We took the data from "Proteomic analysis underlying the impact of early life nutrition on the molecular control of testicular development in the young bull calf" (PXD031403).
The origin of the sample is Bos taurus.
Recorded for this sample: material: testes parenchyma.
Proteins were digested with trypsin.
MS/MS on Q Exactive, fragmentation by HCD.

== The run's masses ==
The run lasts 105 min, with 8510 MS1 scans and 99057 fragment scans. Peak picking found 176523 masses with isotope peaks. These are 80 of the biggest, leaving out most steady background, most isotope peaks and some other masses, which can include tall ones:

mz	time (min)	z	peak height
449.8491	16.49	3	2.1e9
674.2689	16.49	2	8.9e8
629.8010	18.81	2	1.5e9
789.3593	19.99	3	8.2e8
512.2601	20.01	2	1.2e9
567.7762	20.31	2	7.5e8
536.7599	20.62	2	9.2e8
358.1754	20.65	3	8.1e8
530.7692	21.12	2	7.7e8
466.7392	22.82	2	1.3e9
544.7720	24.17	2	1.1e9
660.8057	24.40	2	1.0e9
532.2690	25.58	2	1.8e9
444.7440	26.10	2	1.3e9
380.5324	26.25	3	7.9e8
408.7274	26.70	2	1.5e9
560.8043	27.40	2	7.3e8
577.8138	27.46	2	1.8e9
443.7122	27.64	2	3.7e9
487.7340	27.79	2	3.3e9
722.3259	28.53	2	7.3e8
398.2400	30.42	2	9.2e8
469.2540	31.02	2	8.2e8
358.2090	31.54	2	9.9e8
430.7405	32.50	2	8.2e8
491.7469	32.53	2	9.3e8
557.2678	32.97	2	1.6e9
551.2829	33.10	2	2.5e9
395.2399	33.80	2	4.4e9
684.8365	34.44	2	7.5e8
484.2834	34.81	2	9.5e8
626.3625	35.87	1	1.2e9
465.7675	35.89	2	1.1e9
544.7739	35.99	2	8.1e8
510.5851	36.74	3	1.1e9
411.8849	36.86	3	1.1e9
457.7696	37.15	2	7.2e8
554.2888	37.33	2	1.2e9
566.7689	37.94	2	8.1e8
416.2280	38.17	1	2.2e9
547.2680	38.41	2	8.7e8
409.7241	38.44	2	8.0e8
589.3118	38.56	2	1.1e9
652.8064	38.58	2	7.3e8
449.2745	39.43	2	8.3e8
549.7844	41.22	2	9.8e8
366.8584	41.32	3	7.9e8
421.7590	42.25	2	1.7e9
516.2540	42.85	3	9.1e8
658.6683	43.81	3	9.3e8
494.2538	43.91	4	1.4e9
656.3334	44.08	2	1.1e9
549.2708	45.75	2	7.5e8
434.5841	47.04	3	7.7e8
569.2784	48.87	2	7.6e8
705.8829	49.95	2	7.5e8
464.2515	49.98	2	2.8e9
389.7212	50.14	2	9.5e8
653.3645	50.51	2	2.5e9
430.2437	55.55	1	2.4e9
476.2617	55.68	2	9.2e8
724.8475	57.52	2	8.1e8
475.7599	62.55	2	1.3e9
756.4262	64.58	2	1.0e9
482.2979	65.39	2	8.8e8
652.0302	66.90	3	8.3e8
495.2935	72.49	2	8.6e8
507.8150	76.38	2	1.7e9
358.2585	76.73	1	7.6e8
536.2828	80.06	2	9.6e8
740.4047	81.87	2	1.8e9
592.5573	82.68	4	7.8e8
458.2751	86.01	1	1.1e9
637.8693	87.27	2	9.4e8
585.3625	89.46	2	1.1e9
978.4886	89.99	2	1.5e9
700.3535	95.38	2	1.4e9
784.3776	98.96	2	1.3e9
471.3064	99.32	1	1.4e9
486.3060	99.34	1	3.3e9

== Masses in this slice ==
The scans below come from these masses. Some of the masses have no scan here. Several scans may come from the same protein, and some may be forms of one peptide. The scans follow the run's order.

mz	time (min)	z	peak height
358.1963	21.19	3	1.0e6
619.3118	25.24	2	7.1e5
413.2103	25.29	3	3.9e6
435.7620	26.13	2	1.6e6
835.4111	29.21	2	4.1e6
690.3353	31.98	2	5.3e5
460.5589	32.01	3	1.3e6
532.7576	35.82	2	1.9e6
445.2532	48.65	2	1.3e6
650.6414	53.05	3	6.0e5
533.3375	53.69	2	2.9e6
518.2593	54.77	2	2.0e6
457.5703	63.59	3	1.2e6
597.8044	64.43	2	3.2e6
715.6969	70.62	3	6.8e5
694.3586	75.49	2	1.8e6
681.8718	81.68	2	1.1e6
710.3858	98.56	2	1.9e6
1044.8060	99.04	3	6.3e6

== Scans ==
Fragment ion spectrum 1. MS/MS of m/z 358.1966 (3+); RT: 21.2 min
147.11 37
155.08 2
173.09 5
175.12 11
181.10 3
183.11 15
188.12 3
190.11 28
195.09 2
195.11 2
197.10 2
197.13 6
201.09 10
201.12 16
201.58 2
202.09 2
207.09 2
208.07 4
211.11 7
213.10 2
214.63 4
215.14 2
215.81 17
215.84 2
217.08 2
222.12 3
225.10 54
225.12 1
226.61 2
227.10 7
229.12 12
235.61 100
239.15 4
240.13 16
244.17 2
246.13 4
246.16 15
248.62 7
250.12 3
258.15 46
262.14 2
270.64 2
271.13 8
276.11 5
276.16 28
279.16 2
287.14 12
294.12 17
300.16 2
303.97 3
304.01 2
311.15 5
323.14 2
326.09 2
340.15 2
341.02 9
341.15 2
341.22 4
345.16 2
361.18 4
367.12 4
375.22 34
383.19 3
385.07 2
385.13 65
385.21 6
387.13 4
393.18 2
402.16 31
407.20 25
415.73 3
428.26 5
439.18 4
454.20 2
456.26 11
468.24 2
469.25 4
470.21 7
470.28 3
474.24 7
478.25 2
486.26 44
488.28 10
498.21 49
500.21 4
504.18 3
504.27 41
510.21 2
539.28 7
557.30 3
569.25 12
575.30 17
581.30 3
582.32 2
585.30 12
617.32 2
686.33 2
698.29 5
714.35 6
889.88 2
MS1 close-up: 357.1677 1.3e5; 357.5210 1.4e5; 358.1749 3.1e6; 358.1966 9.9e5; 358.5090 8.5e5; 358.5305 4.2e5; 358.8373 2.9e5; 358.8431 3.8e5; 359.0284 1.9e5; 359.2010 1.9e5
Peak assignments:
* 175.12 = y1 +R
* 246.16 = y2 +A
* 488.28 = y4 +EL
* 617.32 = y5 +E
* 456.26 = b4
* 585.30 = b5 +E
* 714.35 = b6 +E
* 470.28 = y4-H2O
* 239.15 = b2-NH3
* 428.26 = a4
* 557.30 = a5
Candidate: VREAEELAR 90%
From: E3 ubiquitin-protein ligase RNF213 (LOC509283, A0A3Q1LV49)
Probable second peptide in the scan: SHC[Carbamidomethyl]IAEVEK (3+), giving y1 147.11, b2 225.10, y2 276.16, y3 375.22, b3 385.13, b4 498.21, y4 504.27, b5 569.25, y5 575.30, b6 698.29

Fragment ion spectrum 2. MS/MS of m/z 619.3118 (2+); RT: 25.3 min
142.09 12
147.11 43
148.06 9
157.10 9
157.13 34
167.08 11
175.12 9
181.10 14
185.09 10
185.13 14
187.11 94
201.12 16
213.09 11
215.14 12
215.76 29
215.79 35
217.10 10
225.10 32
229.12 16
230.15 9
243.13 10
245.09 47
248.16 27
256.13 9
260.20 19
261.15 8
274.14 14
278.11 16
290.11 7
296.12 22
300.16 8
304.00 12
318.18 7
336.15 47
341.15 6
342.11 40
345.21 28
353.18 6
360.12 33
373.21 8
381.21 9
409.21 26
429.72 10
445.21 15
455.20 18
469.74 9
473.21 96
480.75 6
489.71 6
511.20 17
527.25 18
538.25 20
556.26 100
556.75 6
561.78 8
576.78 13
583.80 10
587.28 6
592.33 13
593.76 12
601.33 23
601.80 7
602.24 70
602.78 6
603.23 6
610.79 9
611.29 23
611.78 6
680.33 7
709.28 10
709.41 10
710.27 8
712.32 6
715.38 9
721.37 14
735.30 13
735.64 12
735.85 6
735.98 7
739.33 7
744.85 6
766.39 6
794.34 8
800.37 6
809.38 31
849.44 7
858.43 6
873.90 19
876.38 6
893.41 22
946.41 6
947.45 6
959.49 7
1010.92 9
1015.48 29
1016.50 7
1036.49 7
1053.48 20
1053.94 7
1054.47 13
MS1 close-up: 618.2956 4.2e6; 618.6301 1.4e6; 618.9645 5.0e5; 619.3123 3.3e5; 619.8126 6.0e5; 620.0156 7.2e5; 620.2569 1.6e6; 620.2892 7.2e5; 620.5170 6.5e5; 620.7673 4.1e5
Peak assignments:
* 147.11 = y1 +K
* 248.16 = y2 +T
* 345.21 = y3 +P
* 709.41 = y6 +HNL
* 469.74 = y8 2+ +ND
* 1053.48 = y9 +D
* 527.25 = y9 2+
* 583.80 = y10 2+ +L
* 185.13 = b2 +AL
* 300.16 = b3 +D
* 893.41 = b8
* 230.15 = y2-H2O
* 876.38 = b8-NH3
* 157.13 = a2
* 610.79 = precursor-NH3 2+
Candidate: ALDNDHNLPTK 99%
From: E3 ubiquitin-protein ligase RNF213 (LOC509283, A0A3Q1LV49)

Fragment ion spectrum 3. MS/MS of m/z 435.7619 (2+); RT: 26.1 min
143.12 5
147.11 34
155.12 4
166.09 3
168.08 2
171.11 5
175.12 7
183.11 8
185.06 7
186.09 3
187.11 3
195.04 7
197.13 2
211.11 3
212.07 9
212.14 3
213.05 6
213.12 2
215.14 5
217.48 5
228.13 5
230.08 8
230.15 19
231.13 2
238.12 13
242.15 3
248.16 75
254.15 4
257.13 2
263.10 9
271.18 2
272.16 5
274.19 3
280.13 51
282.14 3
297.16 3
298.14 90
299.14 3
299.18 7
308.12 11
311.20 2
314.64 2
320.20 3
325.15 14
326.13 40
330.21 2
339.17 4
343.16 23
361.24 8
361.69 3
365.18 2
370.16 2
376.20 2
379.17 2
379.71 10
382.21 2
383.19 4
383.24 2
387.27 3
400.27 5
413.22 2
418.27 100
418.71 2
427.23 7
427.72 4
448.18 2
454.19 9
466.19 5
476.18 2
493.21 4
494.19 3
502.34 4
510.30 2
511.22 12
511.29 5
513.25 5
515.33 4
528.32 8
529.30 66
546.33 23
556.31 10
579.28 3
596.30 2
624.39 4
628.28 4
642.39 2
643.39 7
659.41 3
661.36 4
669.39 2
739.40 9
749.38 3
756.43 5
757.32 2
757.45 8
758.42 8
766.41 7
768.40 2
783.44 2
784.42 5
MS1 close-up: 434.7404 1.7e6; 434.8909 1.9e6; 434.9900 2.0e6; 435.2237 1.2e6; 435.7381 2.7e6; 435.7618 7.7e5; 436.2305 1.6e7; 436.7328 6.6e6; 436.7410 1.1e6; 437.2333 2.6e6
Peak assignments:
* 175.12 = y1 +R
* 274.19 = y2 +V
* 387.27 = y3 +I
* 515.33 = y4 +Q
* 643.39 = y5 +Q
* 228.13 = b2 +IN
* 211.11 = b2-NH3
* 339.17 = b3-NH3
Candidate: INQQIVR 90%
From: E3 ubiquitin-protein ligase RNF213 (LOC509283, A0A3Q1LV49)

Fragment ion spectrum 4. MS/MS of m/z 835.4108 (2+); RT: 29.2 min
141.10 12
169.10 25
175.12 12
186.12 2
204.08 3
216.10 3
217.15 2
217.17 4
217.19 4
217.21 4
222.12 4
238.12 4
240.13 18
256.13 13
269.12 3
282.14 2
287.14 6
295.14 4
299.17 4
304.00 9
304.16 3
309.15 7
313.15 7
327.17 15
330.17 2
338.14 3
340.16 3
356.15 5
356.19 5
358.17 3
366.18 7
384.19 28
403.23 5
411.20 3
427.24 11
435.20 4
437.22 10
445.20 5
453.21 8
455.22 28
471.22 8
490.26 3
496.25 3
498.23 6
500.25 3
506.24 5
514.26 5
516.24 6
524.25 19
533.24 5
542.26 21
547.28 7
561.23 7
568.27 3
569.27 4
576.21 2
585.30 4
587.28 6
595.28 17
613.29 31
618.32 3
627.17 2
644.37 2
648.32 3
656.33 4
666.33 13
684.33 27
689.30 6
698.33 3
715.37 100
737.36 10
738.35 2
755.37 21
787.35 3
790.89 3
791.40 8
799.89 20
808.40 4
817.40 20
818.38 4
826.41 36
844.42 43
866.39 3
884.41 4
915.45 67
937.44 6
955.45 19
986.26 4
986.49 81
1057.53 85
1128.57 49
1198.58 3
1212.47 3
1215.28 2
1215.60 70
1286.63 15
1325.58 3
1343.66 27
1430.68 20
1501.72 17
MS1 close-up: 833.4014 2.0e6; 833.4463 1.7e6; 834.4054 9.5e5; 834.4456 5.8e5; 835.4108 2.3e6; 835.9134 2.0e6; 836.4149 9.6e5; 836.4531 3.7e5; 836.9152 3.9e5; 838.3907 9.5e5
Peak assignments:
* 175.12 = y1 +R
* 304.16 = y2 +E
* 403.23 = y3 +V
* 490.26 = y4 +S
* 547.28 = y5 +G
* 618.32 = y6 +A
* 715.37 = y7 +P
* 844.42 = y8 +E
* 915.45 = y9 +A
* 986.49 = y10 +A
* 1057.53 = y11 +A
* 1128.57 = y12 +A
* 1215.60 = y13 +S
* 1286.63 = y14 +A
* 1343.66 = y15 +G
* 1430.68 = y16 +S
* 1501.72 = y17 +A
* 799.89 = y18 2+ +P
* 169.10 = b2 +AP
* 240.13 = b3 +A
* 327.17 = b4 +S
* 384.19 = b5 +G
* 455.22 = b6 +A
* 542.26 = b7 +S
* 613.29 = b8 +A
* 684.33 = b9 +A
* 755.37 = b10 +A
* 826.41 = b11 +A
* 955.45 = b12 +E
* 287.14 = y2-NH3
* 1198.58 = y13-NH3
* 790.89 = y18-H2O 2+
* 222.12 = b3-H2O
* 309.15 = b4-H2O
* 366.18 = b5-H2O
* 437.22 = b6-H2O
* 524.25 = b7-H2O
* 595.28 = b8-H2O
* 666.33 = b9-H2O
* 737.36 = b10-H2O
* 808.40 = b11-H2O
* 937.44 = b12-H2O
* 141.10 = a2
* 299.17 = a4
* 356.19 = a5
* 514.26 = a7
* 585.30 = a8
* 656.33 = a9
* 216.10 = ASG internal
* 238.12 = PAS-H2O internal
* 256.13 = PAS internal
* 313.15 = PASG internal
* 471.22 = PASGAS internal
Candidate: APASGASAAAAEPAGSVER 99%
From: E3 ubiquitin-protein ligase RNF213 (LOC509283, A0A3Q1LV49)

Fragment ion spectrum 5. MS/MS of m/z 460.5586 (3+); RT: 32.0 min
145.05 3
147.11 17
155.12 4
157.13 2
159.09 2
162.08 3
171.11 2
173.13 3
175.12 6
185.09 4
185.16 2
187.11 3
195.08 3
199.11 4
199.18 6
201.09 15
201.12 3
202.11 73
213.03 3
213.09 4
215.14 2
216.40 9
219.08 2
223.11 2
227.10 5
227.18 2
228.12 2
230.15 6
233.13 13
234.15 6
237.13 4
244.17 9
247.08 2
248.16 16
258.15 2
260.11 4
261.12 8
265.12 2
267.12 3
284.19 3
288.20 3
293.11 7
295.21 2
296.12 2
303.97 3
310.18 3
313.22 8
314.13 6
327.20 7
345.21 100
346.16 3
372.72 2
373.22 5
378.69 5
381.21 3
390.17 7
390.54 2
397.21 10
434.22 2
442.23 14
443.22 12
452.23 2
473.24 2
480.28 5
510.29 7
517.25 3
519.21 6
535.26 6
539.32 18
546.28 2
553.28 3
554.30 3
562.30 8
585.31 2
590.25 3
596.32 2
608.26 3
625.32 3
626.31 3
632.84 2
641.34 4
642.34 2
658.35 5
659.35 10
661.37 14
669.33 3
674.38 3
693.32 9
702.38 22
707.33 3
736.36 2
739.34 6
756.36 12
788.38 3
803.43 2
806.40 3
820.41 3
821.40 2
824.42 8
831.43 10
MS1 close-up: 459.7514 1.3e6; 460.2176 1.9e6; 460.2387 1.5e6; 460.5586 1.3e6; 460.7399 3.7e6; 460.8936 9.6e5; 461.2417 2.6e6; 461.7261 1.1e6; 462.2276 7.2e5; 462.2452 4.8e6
Peak assignments:
* 147.11 = y1 +K
* 234.15 = y2 +S
* 397.21 = y3 +Y
* 199.11 = y3 2+
* 510.29 = y4 +I
* 641.34 = y5 +M
* 756.36 = y6 +D
* 378.69 = y6 2+
* 237.13 = b2 +VH
* 452.23 = b5 +GGT
* 553.28 = b6 +T
* 739.34 = b8 +AD
* 434.22 = b5-H2O
* 535.26 = b6-H2O
Candidate: VHGGTTADMIYSK 90%
From: E3 ubiquitin-protein ligase RNF213 (LOC509283, A0A3Q1LV49)

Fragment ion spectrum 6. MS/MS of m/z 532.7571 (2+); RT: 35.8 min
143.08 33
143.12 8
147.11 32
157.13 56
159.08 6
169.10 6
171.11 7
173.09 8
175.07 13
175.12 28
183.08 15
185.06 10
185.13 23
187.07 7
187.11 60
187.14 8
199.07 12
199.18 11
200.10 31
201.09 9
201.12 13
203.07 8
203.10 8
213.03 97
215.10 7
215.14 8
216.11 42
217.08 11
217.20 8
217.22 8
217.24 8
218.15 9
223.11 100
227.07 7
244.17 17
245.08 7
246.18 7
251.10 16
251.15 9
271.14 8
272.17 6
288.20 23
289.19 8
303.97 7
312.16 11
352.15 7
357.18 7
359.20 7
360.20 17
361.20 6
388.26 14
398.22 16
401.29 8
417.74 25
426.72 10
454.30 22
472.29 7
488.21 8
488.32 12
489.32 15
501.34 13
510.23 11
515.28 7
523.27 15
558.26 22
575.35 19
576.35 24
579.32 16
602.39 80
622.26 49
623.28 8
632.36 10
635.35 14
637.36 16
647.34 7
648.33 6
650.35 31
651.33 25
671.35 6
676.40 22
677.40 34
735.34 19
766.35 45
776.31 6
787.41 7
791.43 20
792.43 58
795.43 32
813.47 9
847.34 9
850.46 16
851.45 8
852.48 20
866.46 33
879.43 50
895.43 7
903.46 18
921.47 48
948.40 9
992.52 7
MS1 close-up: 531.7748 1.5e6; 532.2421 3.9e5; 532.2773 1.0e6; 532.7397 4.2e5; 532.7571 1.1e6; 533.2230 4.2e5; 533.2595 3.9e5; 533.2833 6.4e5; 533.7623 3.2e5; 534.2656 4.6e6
Peak assignments:
* 175.12 = y1 +R
* 622.26 = y6
* 735.34 = y7 +L
* 217.08 = b2 +ES
* 558.26 = y6-CH4SO
* 199.07 = b2-H2O
* 312.16 = b3-H2O
Candidate: ESLLGDM[Oxidation]AGR 90%
From: E3 ubiquitin-protein ligase RNF213 (LOC509283, A0A3Q1LV49)
Probable second peptide in the scan: AAEDTSSILR (2+), giving b2 143.08, y2 288.20, y4 488.32, y5 575.35, y6 676.40, y7 791.43

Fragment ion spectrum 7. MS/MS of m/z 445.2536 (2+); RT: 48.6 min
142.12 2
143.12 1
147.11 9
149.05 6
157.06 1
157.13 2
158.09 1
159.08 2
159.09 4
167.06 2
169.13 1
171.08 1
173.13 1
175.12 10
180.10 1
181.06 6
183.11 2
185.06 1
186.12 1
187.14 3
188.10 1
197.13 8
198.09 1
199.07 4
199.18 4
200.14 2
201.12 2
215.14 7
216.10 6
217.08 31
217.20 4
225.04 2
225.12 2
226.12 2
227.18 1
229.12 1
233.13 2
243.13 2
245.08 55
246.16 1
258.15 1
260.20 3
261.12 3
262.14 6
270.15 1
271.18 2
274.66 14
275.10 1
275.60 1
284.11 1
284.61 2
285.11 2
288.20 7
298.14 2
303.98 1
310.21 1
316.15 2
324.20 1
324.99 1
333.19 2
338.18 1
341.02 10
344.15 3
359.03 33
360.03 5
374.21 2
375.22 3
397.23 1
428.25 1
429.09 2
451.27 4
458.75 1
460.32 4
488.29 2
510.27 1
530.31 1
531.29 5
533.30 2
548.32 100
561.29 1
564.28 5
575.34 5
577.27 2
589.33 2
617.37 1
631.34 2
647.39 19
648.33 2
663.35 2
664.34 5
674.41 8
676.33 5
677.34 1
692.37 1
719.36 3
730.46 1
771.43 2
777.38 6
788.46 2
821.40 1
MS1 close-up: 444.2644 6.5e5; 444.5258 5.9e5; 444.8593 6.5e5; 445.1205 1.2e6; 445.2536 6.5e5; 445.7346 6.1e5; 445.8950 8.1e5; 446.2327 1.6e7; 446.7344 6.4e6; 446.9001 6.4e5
Peak assignments:
* 147.11 = y1 +K
* 260.20 = y2 +L
* 460.32 = y4 +SL
* 575.34 = y5 +D
* 674.41 = y6 +V
* 788.46 = y7 +N
* 216.10 = b2 +TN
* 771.43 = y7-NH3
* 198.09 = b2-H2O
* 199.07 = b2-NH3
* 298.14 = b3-NH3
* 188.10 = a2
Candidate: TNVDSLLK 90%
From: E3 ubiquitin-protein ligase RNF213 (LOC509283, A0A3Q1LV49)
Probable second peptide in the scan: DEVPYLR (2+), giving y1 175.12, b2 245.08, y2 288.20, b3 344.15, y3 451.27, y4 548.32, y5 647.39

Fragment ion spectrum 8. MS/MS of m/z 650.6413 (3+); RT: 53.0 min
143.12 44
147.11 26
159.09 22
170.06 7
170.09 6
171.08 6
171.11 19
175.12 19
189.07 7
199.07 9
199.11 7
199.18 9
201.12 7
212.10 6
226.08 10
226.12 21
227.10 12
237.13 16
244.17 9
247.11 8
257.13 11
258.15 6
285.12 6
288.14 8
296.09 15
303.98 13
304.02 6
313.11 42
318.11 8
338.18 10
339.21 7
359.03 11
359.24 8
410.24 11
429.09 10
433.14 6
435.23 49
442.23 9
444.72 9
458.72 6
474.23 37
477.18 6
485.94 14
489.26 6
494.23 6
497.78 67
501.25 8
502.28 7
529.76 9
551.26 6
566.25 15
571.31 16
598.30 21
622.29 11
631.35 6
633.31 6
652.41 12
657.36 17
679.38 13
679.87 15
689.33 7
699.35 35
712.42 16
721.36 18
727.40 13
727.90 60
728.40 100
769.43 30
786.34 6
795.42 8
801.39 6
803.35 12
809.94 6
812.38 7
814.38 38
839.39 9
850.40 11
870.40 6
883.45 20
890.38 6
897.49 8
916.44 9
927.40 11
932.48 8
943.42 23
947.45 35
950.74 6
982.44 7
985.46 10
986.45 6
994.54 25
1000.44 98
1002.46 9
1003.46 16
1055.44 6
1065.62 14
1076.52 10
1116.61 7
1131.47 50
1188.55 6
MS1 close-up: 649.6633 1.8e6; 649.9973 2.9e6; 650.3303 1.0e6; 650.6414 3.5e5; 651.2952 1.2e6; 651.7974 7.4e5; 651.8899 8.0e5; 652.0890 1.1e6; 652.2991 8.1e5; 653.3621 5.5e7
Peak assignments:
* 147.11 = y1 +K
* 494.23 = y4 +EM[Oxidation]A
* 622.29 = y5 +Q
* 721.36 = y6 +V
* 850.40 = y7 +E
* 947.45 = y8 +P
* 474.23 = y8 2+
* 288.14 = b2 +WT
* 803.35 = b6
* 916.44 = b7 +L
* 458.72 = b7 2+
* 1003.46 = b8 +S
* 201.12 = y2-NH3
* 657.36 = y6-CH4SO
* 883.45 = y8-CH4SO
* 442.23 = y8-CH4SO 2+
* 985.46 = b8-H2O
* 986.45 = b8-NH3
* 159.09 = imm(W)
Candidate: WTTHYNLSPEVQEM[Oxidation]AK 99%
From: E3 ubiquitin-protein ligase RNF213 (LOC509283, A0A3Q1LV49)

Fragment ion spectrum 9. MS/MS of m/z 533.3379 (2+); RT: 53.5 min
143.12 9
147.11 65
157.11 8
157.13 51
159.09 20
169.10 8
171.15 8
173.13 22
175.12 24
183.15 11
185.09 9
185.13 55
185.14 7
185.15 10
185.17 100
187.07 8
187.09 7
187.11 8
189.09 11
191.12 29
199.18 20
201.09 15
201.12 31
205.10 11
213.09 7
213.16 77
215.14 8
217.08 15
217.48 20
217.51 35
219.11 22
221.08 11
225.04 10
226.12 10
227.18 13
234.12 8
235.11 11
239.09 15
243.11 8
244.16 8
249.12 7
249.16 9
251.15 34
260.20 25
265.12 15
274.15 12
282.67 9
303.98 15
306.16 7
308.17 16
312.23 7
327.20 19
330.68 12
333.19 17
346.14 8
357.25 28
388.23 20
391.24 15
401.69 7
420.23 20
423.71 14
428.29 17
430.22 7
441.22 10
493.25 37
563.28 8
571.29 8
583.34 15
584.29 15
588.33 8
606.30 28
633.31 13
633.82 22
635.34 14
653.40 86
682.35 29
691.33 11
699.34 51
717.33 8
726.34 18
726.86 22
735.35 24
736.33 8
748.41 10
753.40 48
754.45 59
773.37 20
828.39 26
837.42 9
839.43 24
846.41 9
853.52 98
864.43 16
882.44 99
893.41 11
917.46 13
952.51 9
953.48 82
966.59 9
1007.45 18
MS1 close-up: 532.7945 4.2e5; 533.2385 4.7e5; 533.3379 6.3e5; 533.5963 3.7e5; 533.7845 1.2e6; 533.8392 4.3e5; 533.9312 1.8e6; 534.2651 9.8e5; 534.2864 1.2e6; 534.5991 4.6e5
Peak assignments:
* 147.11 = y1 +K
* 260.20 = y2 +L
* 357.25 = y3 +P
* 428.29 = y4 +A
* 653.40 = y6 +PQ
* 327.20 = y6 2+
* 754.45 = y7 +T
* 853.52 = y8 +V
* 966.59 = y9 +L
* 213.16 = b2 +VL
* 312.23 = b3 +V
* 185.17 = a2
Candidate: VLVTPQAPLK 99%
From: E3 ubiquitin-protein ligase RNF213 (LOC509283, A0A3Q1LV49)

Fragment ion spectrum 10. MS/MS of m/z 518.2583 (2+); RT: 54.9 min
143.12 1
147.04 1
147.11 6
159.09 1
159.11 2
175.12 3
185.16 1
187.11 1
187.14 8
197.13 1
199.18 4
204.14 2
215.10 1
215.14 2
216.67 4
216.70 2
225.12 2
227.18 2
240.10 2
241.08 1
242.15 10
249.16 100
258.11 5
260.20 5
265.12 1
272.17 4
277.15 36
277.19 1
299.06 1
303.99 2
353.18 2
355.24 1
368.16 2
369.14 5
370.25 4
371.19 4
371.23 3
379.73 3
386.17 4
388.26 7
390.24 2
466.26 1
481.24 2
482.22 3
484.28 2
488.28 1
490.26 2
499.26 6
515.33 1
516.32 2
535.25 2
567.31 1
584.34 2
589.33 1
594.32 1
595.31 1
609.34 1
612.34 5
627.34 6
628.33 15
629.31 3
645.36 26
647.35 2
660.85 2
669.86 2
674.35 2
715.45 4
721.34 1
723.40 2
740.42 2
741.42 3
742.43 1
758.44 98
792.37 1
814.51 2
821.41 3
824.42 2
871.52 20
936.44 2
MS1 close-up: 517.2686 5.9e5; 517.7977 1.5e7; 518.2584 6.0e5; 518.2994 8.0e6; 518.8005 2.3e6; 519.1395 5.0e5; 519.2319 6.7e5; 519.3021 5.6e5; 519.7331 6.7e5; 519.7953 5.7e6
Peak assignments:
* 175.12 = y1 +R
* 488.28 = y4 +IAE
* 674.35 = y6 +GE
* 821.41 = y7 +F
* 936.44 = y8 +D
* 215.10 = b2 +VD
* 187.11 = a2
Candidate: VDFGEIAER 90%
From: E3 ubiquitin-protein ligase RNF213 (LOC509283, A0A3Q1LV49)

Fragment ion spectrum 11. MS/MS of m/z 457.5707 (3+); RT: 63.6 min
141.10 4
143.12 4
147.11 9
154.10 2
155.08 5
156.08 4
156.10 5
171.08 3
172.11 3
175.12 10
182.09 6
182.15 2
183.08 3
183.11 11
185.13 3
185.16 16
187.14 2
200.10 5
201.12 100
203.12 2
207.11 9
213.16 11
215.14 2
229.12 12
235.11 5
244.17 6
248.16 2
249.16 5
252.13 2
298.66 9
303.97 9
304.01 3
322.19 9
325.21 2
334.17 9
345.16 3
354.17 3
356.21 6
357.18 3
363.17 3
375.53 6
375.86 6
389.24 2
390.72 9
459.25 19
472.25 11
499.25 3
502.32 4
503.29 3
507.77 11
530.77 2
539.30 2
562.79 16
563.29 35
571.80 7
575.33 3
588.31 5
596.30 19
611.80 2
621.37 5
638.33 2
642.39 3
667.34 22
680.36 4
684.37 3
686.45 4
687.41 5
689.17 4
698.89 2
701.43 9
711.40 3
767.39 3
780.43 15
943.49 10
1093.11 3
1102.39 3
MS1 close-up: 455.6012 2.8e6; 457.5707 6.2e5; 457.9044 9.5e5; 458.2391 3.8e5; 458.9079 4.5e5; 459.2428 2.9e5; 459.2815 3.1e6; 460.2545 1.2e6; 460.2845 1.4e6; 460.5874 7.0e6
Peak assignments:
* 175.12 = y1 +R
* 322.19 = y2 +F
* 459.25 = y3 +H
* 596.30 = y4 +H
* 298.66 = y4 2+
* 667.34 = y5 +A
* 334.17 = y5 2+
* 780.43 = y6 +L
* 390.72 = y6 2+
* 943.49 = y7 +Y
* 472.25 = y7 2+
* 507.77 = y8 2+ +A
* 571.80 = y9 2+ +Q
* 229.12 = b2 +DI
* 357.18 = b3 +Q
* 499.25 = y8-NH3 2+
* 563.29 = y9-NH3 2+
* 201.12 = a2
* 172.11 = QA-CO internal
* 185.13 = LA internal
* 200.10 = QA internal
* 207.11 = AY-CO internal
* 235.11 = AY internal
* 363.17 = QAY internal
Candidate: DIQAYLAHHFR 99%
From: E3 ubiquitin-protein ligase RNF213 (LOC509283, A0A3Q1LV49)

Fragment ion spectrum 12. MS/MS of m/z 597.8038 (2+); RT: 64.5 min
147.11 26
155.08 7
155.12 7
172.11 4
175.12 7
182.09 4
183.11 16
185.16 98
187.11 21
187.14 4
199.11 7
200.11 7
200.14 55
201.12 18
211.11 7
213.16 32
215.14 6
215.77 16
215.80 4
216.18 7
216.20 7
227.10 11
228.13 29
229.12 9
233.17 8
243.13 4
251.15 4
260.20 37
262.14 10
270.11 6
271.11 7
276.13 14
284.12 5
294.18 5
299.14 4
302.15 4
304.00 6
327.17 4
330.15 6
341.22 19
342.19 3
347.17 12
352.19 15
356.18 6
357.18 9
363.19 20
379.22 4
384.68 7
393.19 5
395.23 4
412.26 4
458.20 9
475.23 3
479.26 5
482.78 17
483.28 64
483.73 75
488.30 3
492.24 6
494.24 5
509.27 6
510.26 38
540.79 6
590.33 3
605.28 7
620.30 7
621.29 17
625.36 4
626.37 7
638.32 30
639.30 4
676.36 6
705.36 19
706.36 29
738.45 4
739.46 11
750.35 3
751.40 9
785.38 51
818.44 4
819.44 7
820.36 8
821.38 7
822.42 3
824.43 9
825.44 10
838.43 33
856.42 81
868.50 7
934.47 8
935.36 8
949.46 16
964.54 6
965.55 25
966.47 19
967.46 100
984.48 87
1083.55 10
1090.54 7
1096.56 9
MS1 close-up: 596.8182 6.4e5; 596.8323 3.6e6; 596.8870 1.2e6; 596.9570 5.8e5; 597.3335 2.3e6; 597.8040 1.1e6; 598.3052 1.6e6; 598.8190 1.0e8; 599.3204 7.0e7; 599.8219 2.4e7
Peak assignments:
* 147.11 = y1 +K
* 294.18 = y2 +F
* 395.23 = y3 +T
* 509.27 = y4 +N
* 638.32 = y5 +E
* 751.40 = y6 +I
* 838.43 = y7 +S
* 228.13 = b2 +NL
* 357.18 = b3 +E
* 492.24 = y4-NH3
* 620.30 = y5-H2O
* 621.29 = y5-NH3
* 949.46 = y8-H2O
* 475.23 = y8-H2O 2+
* 211.11 = b2-NH3
* 200.14 = a2
Candidate: NLESIENTFK 99%
From: E3 ubiquitin-protein ligase RNF213 (LOC509283, A0A3Q1LV49)

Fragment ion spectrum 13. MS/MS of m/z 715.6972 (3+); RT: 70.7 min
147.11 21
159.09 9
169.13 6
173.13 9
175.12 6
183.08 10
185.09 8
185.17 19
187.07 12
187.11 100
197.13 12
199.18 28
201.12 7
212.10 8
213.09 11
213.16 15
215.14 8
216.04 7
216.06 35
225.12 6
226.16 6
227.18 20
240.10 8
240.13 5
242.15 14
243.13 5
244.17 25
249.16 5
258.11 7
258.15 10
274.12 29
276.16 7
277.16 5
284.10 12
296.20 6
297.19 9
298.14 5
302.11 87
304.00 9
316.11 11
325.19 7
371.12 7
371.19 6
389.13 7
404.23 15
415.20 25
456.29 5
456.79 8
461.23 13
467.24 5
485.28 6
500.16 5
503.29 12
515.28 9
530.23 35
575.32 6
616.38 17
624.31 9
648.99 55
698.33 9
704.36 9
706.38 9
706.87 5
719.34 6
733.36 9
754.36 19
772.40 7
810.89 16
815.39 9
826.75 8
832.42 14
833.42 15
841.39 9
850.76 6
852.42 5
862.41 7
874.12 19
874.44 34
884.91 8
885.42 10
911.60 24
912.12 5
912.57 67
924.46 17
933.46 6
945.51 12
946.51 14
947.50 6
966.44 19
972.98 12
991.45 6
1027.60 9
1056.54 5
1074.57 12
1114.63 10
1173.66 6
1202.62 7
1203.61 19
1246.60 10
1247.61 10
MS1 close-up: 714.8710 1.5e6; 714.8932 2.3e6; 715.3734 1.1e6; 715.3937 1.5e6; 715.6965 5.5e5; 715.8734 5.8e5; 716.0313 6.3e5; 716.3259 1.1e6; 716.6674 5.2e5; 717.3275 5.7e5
Peak assignments:
* 147.11 = y1 +K
* 244.17 = y2 +P
* 933.46 = y8
* 467.24 = y8 2+
* 754.36 = y13 2+
* 810.89 = y14 2+ +L
* 924.46 = y17 2+ +GGL
* 972.98 = y18 2+ +P
* 648.99 = y18 3+
* 201.12 = b2 +LS
* 832.42 = b16 2+
* 226.16 = y2-H2O
* 173.13 = a2
* 159.09 = imm(W)
Candidate: LSPGGLLADTWTHQEGTHPK 90%
From: Serine/threonine-protein kinase TBK1 (TBK1, A0AAA9TWW0)

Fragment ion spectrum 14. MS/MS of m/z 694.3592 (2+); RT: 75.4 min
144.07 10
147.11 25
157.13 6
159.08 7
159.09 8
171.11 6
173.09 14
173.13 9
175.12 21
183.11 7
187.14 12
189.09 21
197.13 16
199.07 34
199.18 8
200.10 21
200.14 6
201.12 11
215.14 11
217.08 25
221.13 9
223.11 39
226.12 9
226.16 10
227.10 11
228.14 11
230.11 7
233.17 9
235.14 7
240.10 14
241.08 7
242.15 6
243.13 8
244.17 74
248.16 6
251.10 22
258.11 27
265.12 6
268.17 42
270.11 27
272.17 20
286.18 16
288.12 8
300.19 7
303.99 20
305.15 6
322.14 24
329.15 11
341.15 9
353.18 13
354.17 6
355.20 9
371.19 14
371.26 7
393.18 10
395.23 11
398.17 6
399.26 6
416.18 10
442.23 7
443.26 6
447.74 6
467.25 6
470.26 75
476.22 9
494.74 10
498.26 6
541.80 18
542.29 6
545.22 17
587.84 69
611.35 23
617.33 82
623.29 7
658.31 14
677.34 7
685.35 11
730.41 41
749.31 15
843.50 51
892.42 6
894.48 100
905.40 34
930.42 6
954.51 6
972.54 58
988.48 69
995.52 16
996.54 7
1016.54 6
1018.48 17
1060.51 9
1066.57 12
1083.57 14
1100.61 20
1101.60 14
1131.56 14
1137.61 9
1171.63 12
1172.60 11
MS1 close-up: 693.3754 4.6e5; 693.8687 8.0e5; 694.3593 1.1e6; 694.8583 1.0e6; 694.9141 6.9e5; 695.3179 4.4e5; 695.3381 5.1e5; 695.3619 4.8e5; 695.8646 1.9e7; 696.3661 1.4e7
Peak assignments:
* 147.11 = y1 +K
* 244.17 = y2 +P
* 470.26 = y4 +PE
* 617.33 = y5 +F
* 730.41 = y6 +L
* 843.50 = y7 +L
* 972.54 = y8 +E
* 1100.61 = y9 +Q
* 1171.63 = y10 +A
* 217.08 = b2 +DT
* 288.12 = b3 +A
* 416.18 = b4 +Q
* 545.22 = b5 +E
* 658.31 = b6 +L
* 226.16 = y2-H2O
* 355.20 = y3-H2O
* 954.51 = y8-H2O
* 1083.57 = y9-NH3
* 541.80 = y9-H2O 2+
* 542.29 = y9-NH3 2+
* 199.07 = b2-H2O
* 270.11 = b3-H2O
* 398.17 = b4-H2O
* 189.09 = a2
* 685.35 = precursor-H2O 2+
* 329.15 = AQE internal
* 353.18 = QEL-H2O internal
* 371.19 = QEL internal
* 442.23 = AQEL internal
Candidate: DTAQELLFPEPK 99%
From: E3 ubiquitin-protein ligase RNF213 (LOC509283, A0A3Q1LV49)

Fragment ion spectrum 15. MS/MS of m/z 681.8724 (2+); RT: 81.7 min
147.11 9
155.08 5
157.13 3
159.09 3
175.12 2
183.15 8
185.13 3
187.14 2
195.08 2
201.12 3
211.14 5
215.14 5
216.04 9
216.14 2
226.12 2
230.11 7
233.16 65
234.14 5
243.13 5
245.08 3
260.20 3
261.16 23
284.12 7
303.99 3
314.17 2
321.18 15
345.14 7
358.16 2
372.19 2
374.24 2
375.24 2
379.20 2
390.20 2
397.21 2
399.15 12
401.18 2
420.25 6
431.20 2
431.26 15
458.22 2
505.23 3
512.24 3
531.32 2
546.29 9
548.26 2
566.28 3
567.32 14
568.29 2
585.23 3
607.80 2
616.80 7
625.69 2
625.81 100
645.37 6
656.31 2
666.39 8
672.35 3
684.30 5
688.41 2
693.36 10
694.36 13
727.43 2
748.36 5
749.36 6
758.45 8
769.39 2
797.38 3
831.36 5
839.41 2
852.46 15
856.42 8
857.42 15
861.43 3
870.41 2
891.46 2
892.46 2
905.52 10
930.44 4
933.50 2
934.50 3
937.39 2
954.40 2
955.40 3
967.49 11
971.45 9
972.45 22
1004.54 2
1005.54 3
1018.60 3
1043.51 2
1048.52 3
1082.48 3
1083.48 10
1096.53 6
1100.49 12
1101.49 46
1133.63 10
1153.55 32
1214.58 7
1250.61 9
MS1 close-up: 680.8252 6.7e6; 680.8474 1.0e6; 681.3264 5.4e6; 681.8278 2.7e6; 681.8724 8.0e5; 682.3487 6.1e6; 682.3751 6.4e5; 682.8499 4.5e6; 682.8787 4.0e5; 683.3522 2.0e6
Peak assignments:
* 175.12 = y1 +R
* 375.24 = y3 +SL
* 531.32 = y5 +GV
* 645.37 = y6 +N
* 758.45 = y7 +L
* 905.52 = y8 +F
* 1018.60 = y9 +L
* 1133.63 = y10 +D
* 567.32 = y10 2+
* 230.11 = b2 +TQ
* 345.14 = b3 +D
* 458.22 = b4 +L
Candidate: TQDLFLNGVSLR 90%
From: E3 ubiquitin-protein ligase RNF213 (LOC509283, A0A3Q1LV49)
Probable second peptide in the scan: FLEDYFDGNLK (2+), giving y1 147.11, y2 260.20, b2 261.16, y3 374.24, b3 390.20, y4 431.26, b4 505.23, y5 546.29, y6 693.36, y7 856.42, y8 971.45, y9 1100.49

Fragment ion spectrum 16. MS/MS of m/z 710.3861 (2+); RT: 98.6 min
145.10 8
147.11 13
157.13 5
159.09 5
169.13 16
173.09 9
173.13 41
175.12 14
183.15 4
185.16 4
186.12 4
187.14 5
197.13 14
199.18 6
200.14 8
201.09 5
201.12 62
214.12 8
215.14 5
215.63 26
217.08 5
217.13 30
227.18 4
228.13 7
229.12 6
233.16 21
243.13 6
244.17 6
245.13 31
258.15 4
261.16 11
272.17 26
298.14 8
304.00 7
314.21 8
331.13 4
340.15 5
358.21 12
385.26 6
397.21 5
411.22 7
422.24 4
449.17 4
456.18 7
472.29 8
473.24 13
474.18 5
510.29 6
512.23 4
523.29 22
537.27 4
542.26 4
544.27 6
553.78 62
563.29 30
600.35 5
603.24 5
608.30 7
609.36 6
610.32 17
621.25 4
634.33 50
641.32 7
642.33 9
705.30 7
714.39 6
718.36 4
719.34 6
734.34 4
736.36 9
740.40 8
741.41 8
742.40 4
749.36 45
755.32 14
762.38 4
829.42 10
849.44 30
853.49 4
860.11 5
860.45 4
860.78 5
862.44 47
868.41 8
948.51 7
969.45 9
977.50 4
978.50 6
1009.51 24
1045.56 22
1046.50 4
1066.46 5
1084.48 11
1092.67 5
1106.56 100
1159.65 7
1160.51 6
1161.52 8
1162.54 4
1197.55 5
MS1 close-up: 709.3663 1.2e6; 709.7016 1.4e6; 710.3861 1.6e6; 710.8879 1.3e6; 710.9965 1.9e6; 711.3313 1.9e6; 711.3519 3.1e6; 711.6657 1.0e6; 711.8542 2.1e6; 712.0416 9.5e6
Peak assignments:
* 175.12 = y1 +R
* 563.29 = y4 +PYQ
* 634.33 = y5 +A
* 749.36 = y6 +D
* 862.44 = y7 +L
* 1009.51 = y8 +F
* 1106.56 = y9 +P
* 553.78 = y9 2+
* 610.32 = y10 2+ +L
* 201.12 = b2 +SL
* 314.21 = b3 +L
* 173.13 = a2
* 199.18 = LL-CO internal
* 217.13 = PF-CO internal
* 227.18 = LL internal
* 229.12 = LD internal
* 233.16 = FL-CO internal
* 245.13 = PF internal
* 261.16 = FL internal
* 358.21 = LPF internal
* 397.21 = LDAP internal
* 473.24 = PFLD internal
Candidate: SLLPFLDAPYQR 99%
From: E3 ubiquitin-protein ligase RNF213 (LOC509283, A0A3Q1LV49)
Probable second peptide in the scan: MPAEIVVLLDSEDNQSLPR (3+), giving y2 272.17, y3 385.26, y4 472.29, b5 542.26, y6 714.39, b7 740.40, y7 829.42, b8 853.49

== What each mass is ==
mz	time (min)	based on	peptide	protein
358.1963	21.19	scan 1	VREAEELAR	E3 ubiquitin-protein ligase RNF213 (A0A3Q1LV49)
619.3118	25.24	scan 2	ALDNDHNLPTK	E3 ubiquitin-protein ligase RNF213 (A0A3Q1LV49)
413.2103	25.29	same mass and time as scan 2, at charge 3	ALDNDHNLPTK	E3 ubiquitin-protein ligase RNF213 (A0A3Q1LV49)
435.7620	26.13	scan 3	INQQIVR	E3 ubiquitin-protein ligase RNF213 (A0A3Q1LV49)
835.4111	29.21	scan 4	APASGASAAAAEPAGSVER	E3 ubiquitin-protein ligase RNF213 (A0A3Q1LV49)
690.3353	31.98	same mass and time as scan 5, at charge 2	VHGGTTADMIYSK	E3 ubiquitin-protein ligase RNF213 (A0A3Q1LV49)
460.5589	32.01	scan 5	VHGGTTADMIYSK	E3 ubiquitin-protein ligase RNF213 (A0A3Q1LV49)
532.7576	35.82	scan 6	ESLLGDM[Oxidation]AGR	E3 ubiquitin-protein ligase RNF213 (A0A3Q1LV49)
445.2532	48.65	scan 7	TNVDSLLK	E3 ubiquitin-protein ligase RNF213 (A0A3Q1LV49)
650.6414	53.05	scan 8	WTTHYNLSPEVQEM[Oxidation]AK	E3 ubiquitin-protein ligase RNF213 (A0A3Q1LV49)
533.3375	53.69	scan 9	VLVTPQAPLK	E3 ubiquitin-protein ligase RNF213 (A0A3Q1LV49)
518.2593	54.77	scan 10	VDFGEIAER	E3 ubiquitin-protein ligase RNF213 (A0A3Q1LV49)
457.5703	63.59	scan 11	DIQAYLAHHFR	E3 ubiquitin-protein ligase RNF213 (A0A3Q1LV49)
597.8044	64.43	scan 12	NLESIENTFK	E3 ubiquitin-protein ligase RNF213 (A0A3Q1LV49)
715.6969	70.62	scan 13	LSPGGLLADTWTHQEGTHPK	TBK1
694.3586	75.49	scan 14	DTAQELLFPEPK	E3 ubiquitin-protein ligase RNF213 (A0A3Q1LV49)
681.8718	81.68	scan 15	TQDLFLNGVSLR	E3 ubiquitin-protein ligase RNF213 (A0A3Q1LV49)
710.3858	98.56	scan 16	SLLPFLDAPYQR	E3 ubiquitin-protein ligase RNF213 (A0A3Q1LV49)
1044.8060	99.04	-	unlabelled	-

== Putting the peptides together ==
- Scans 1, 2, 3, 4, 5, 6, 7, 8, 9, 10, 11, 12, 14, 15 and 16: 15 peptides of E3 ubiquitin-protein ligase RNF213 (LOC509283, A0A3Q1LV49). These scans cover residues 289-300, 319-337, 860-869, 1005-1014, 1209-1216, 1227-1235, 1262-1277, 1437-1443, 1539-1549, 1990-2010, 2080-2091, 2492-2513 and 2769-2780 of its 5229 residues.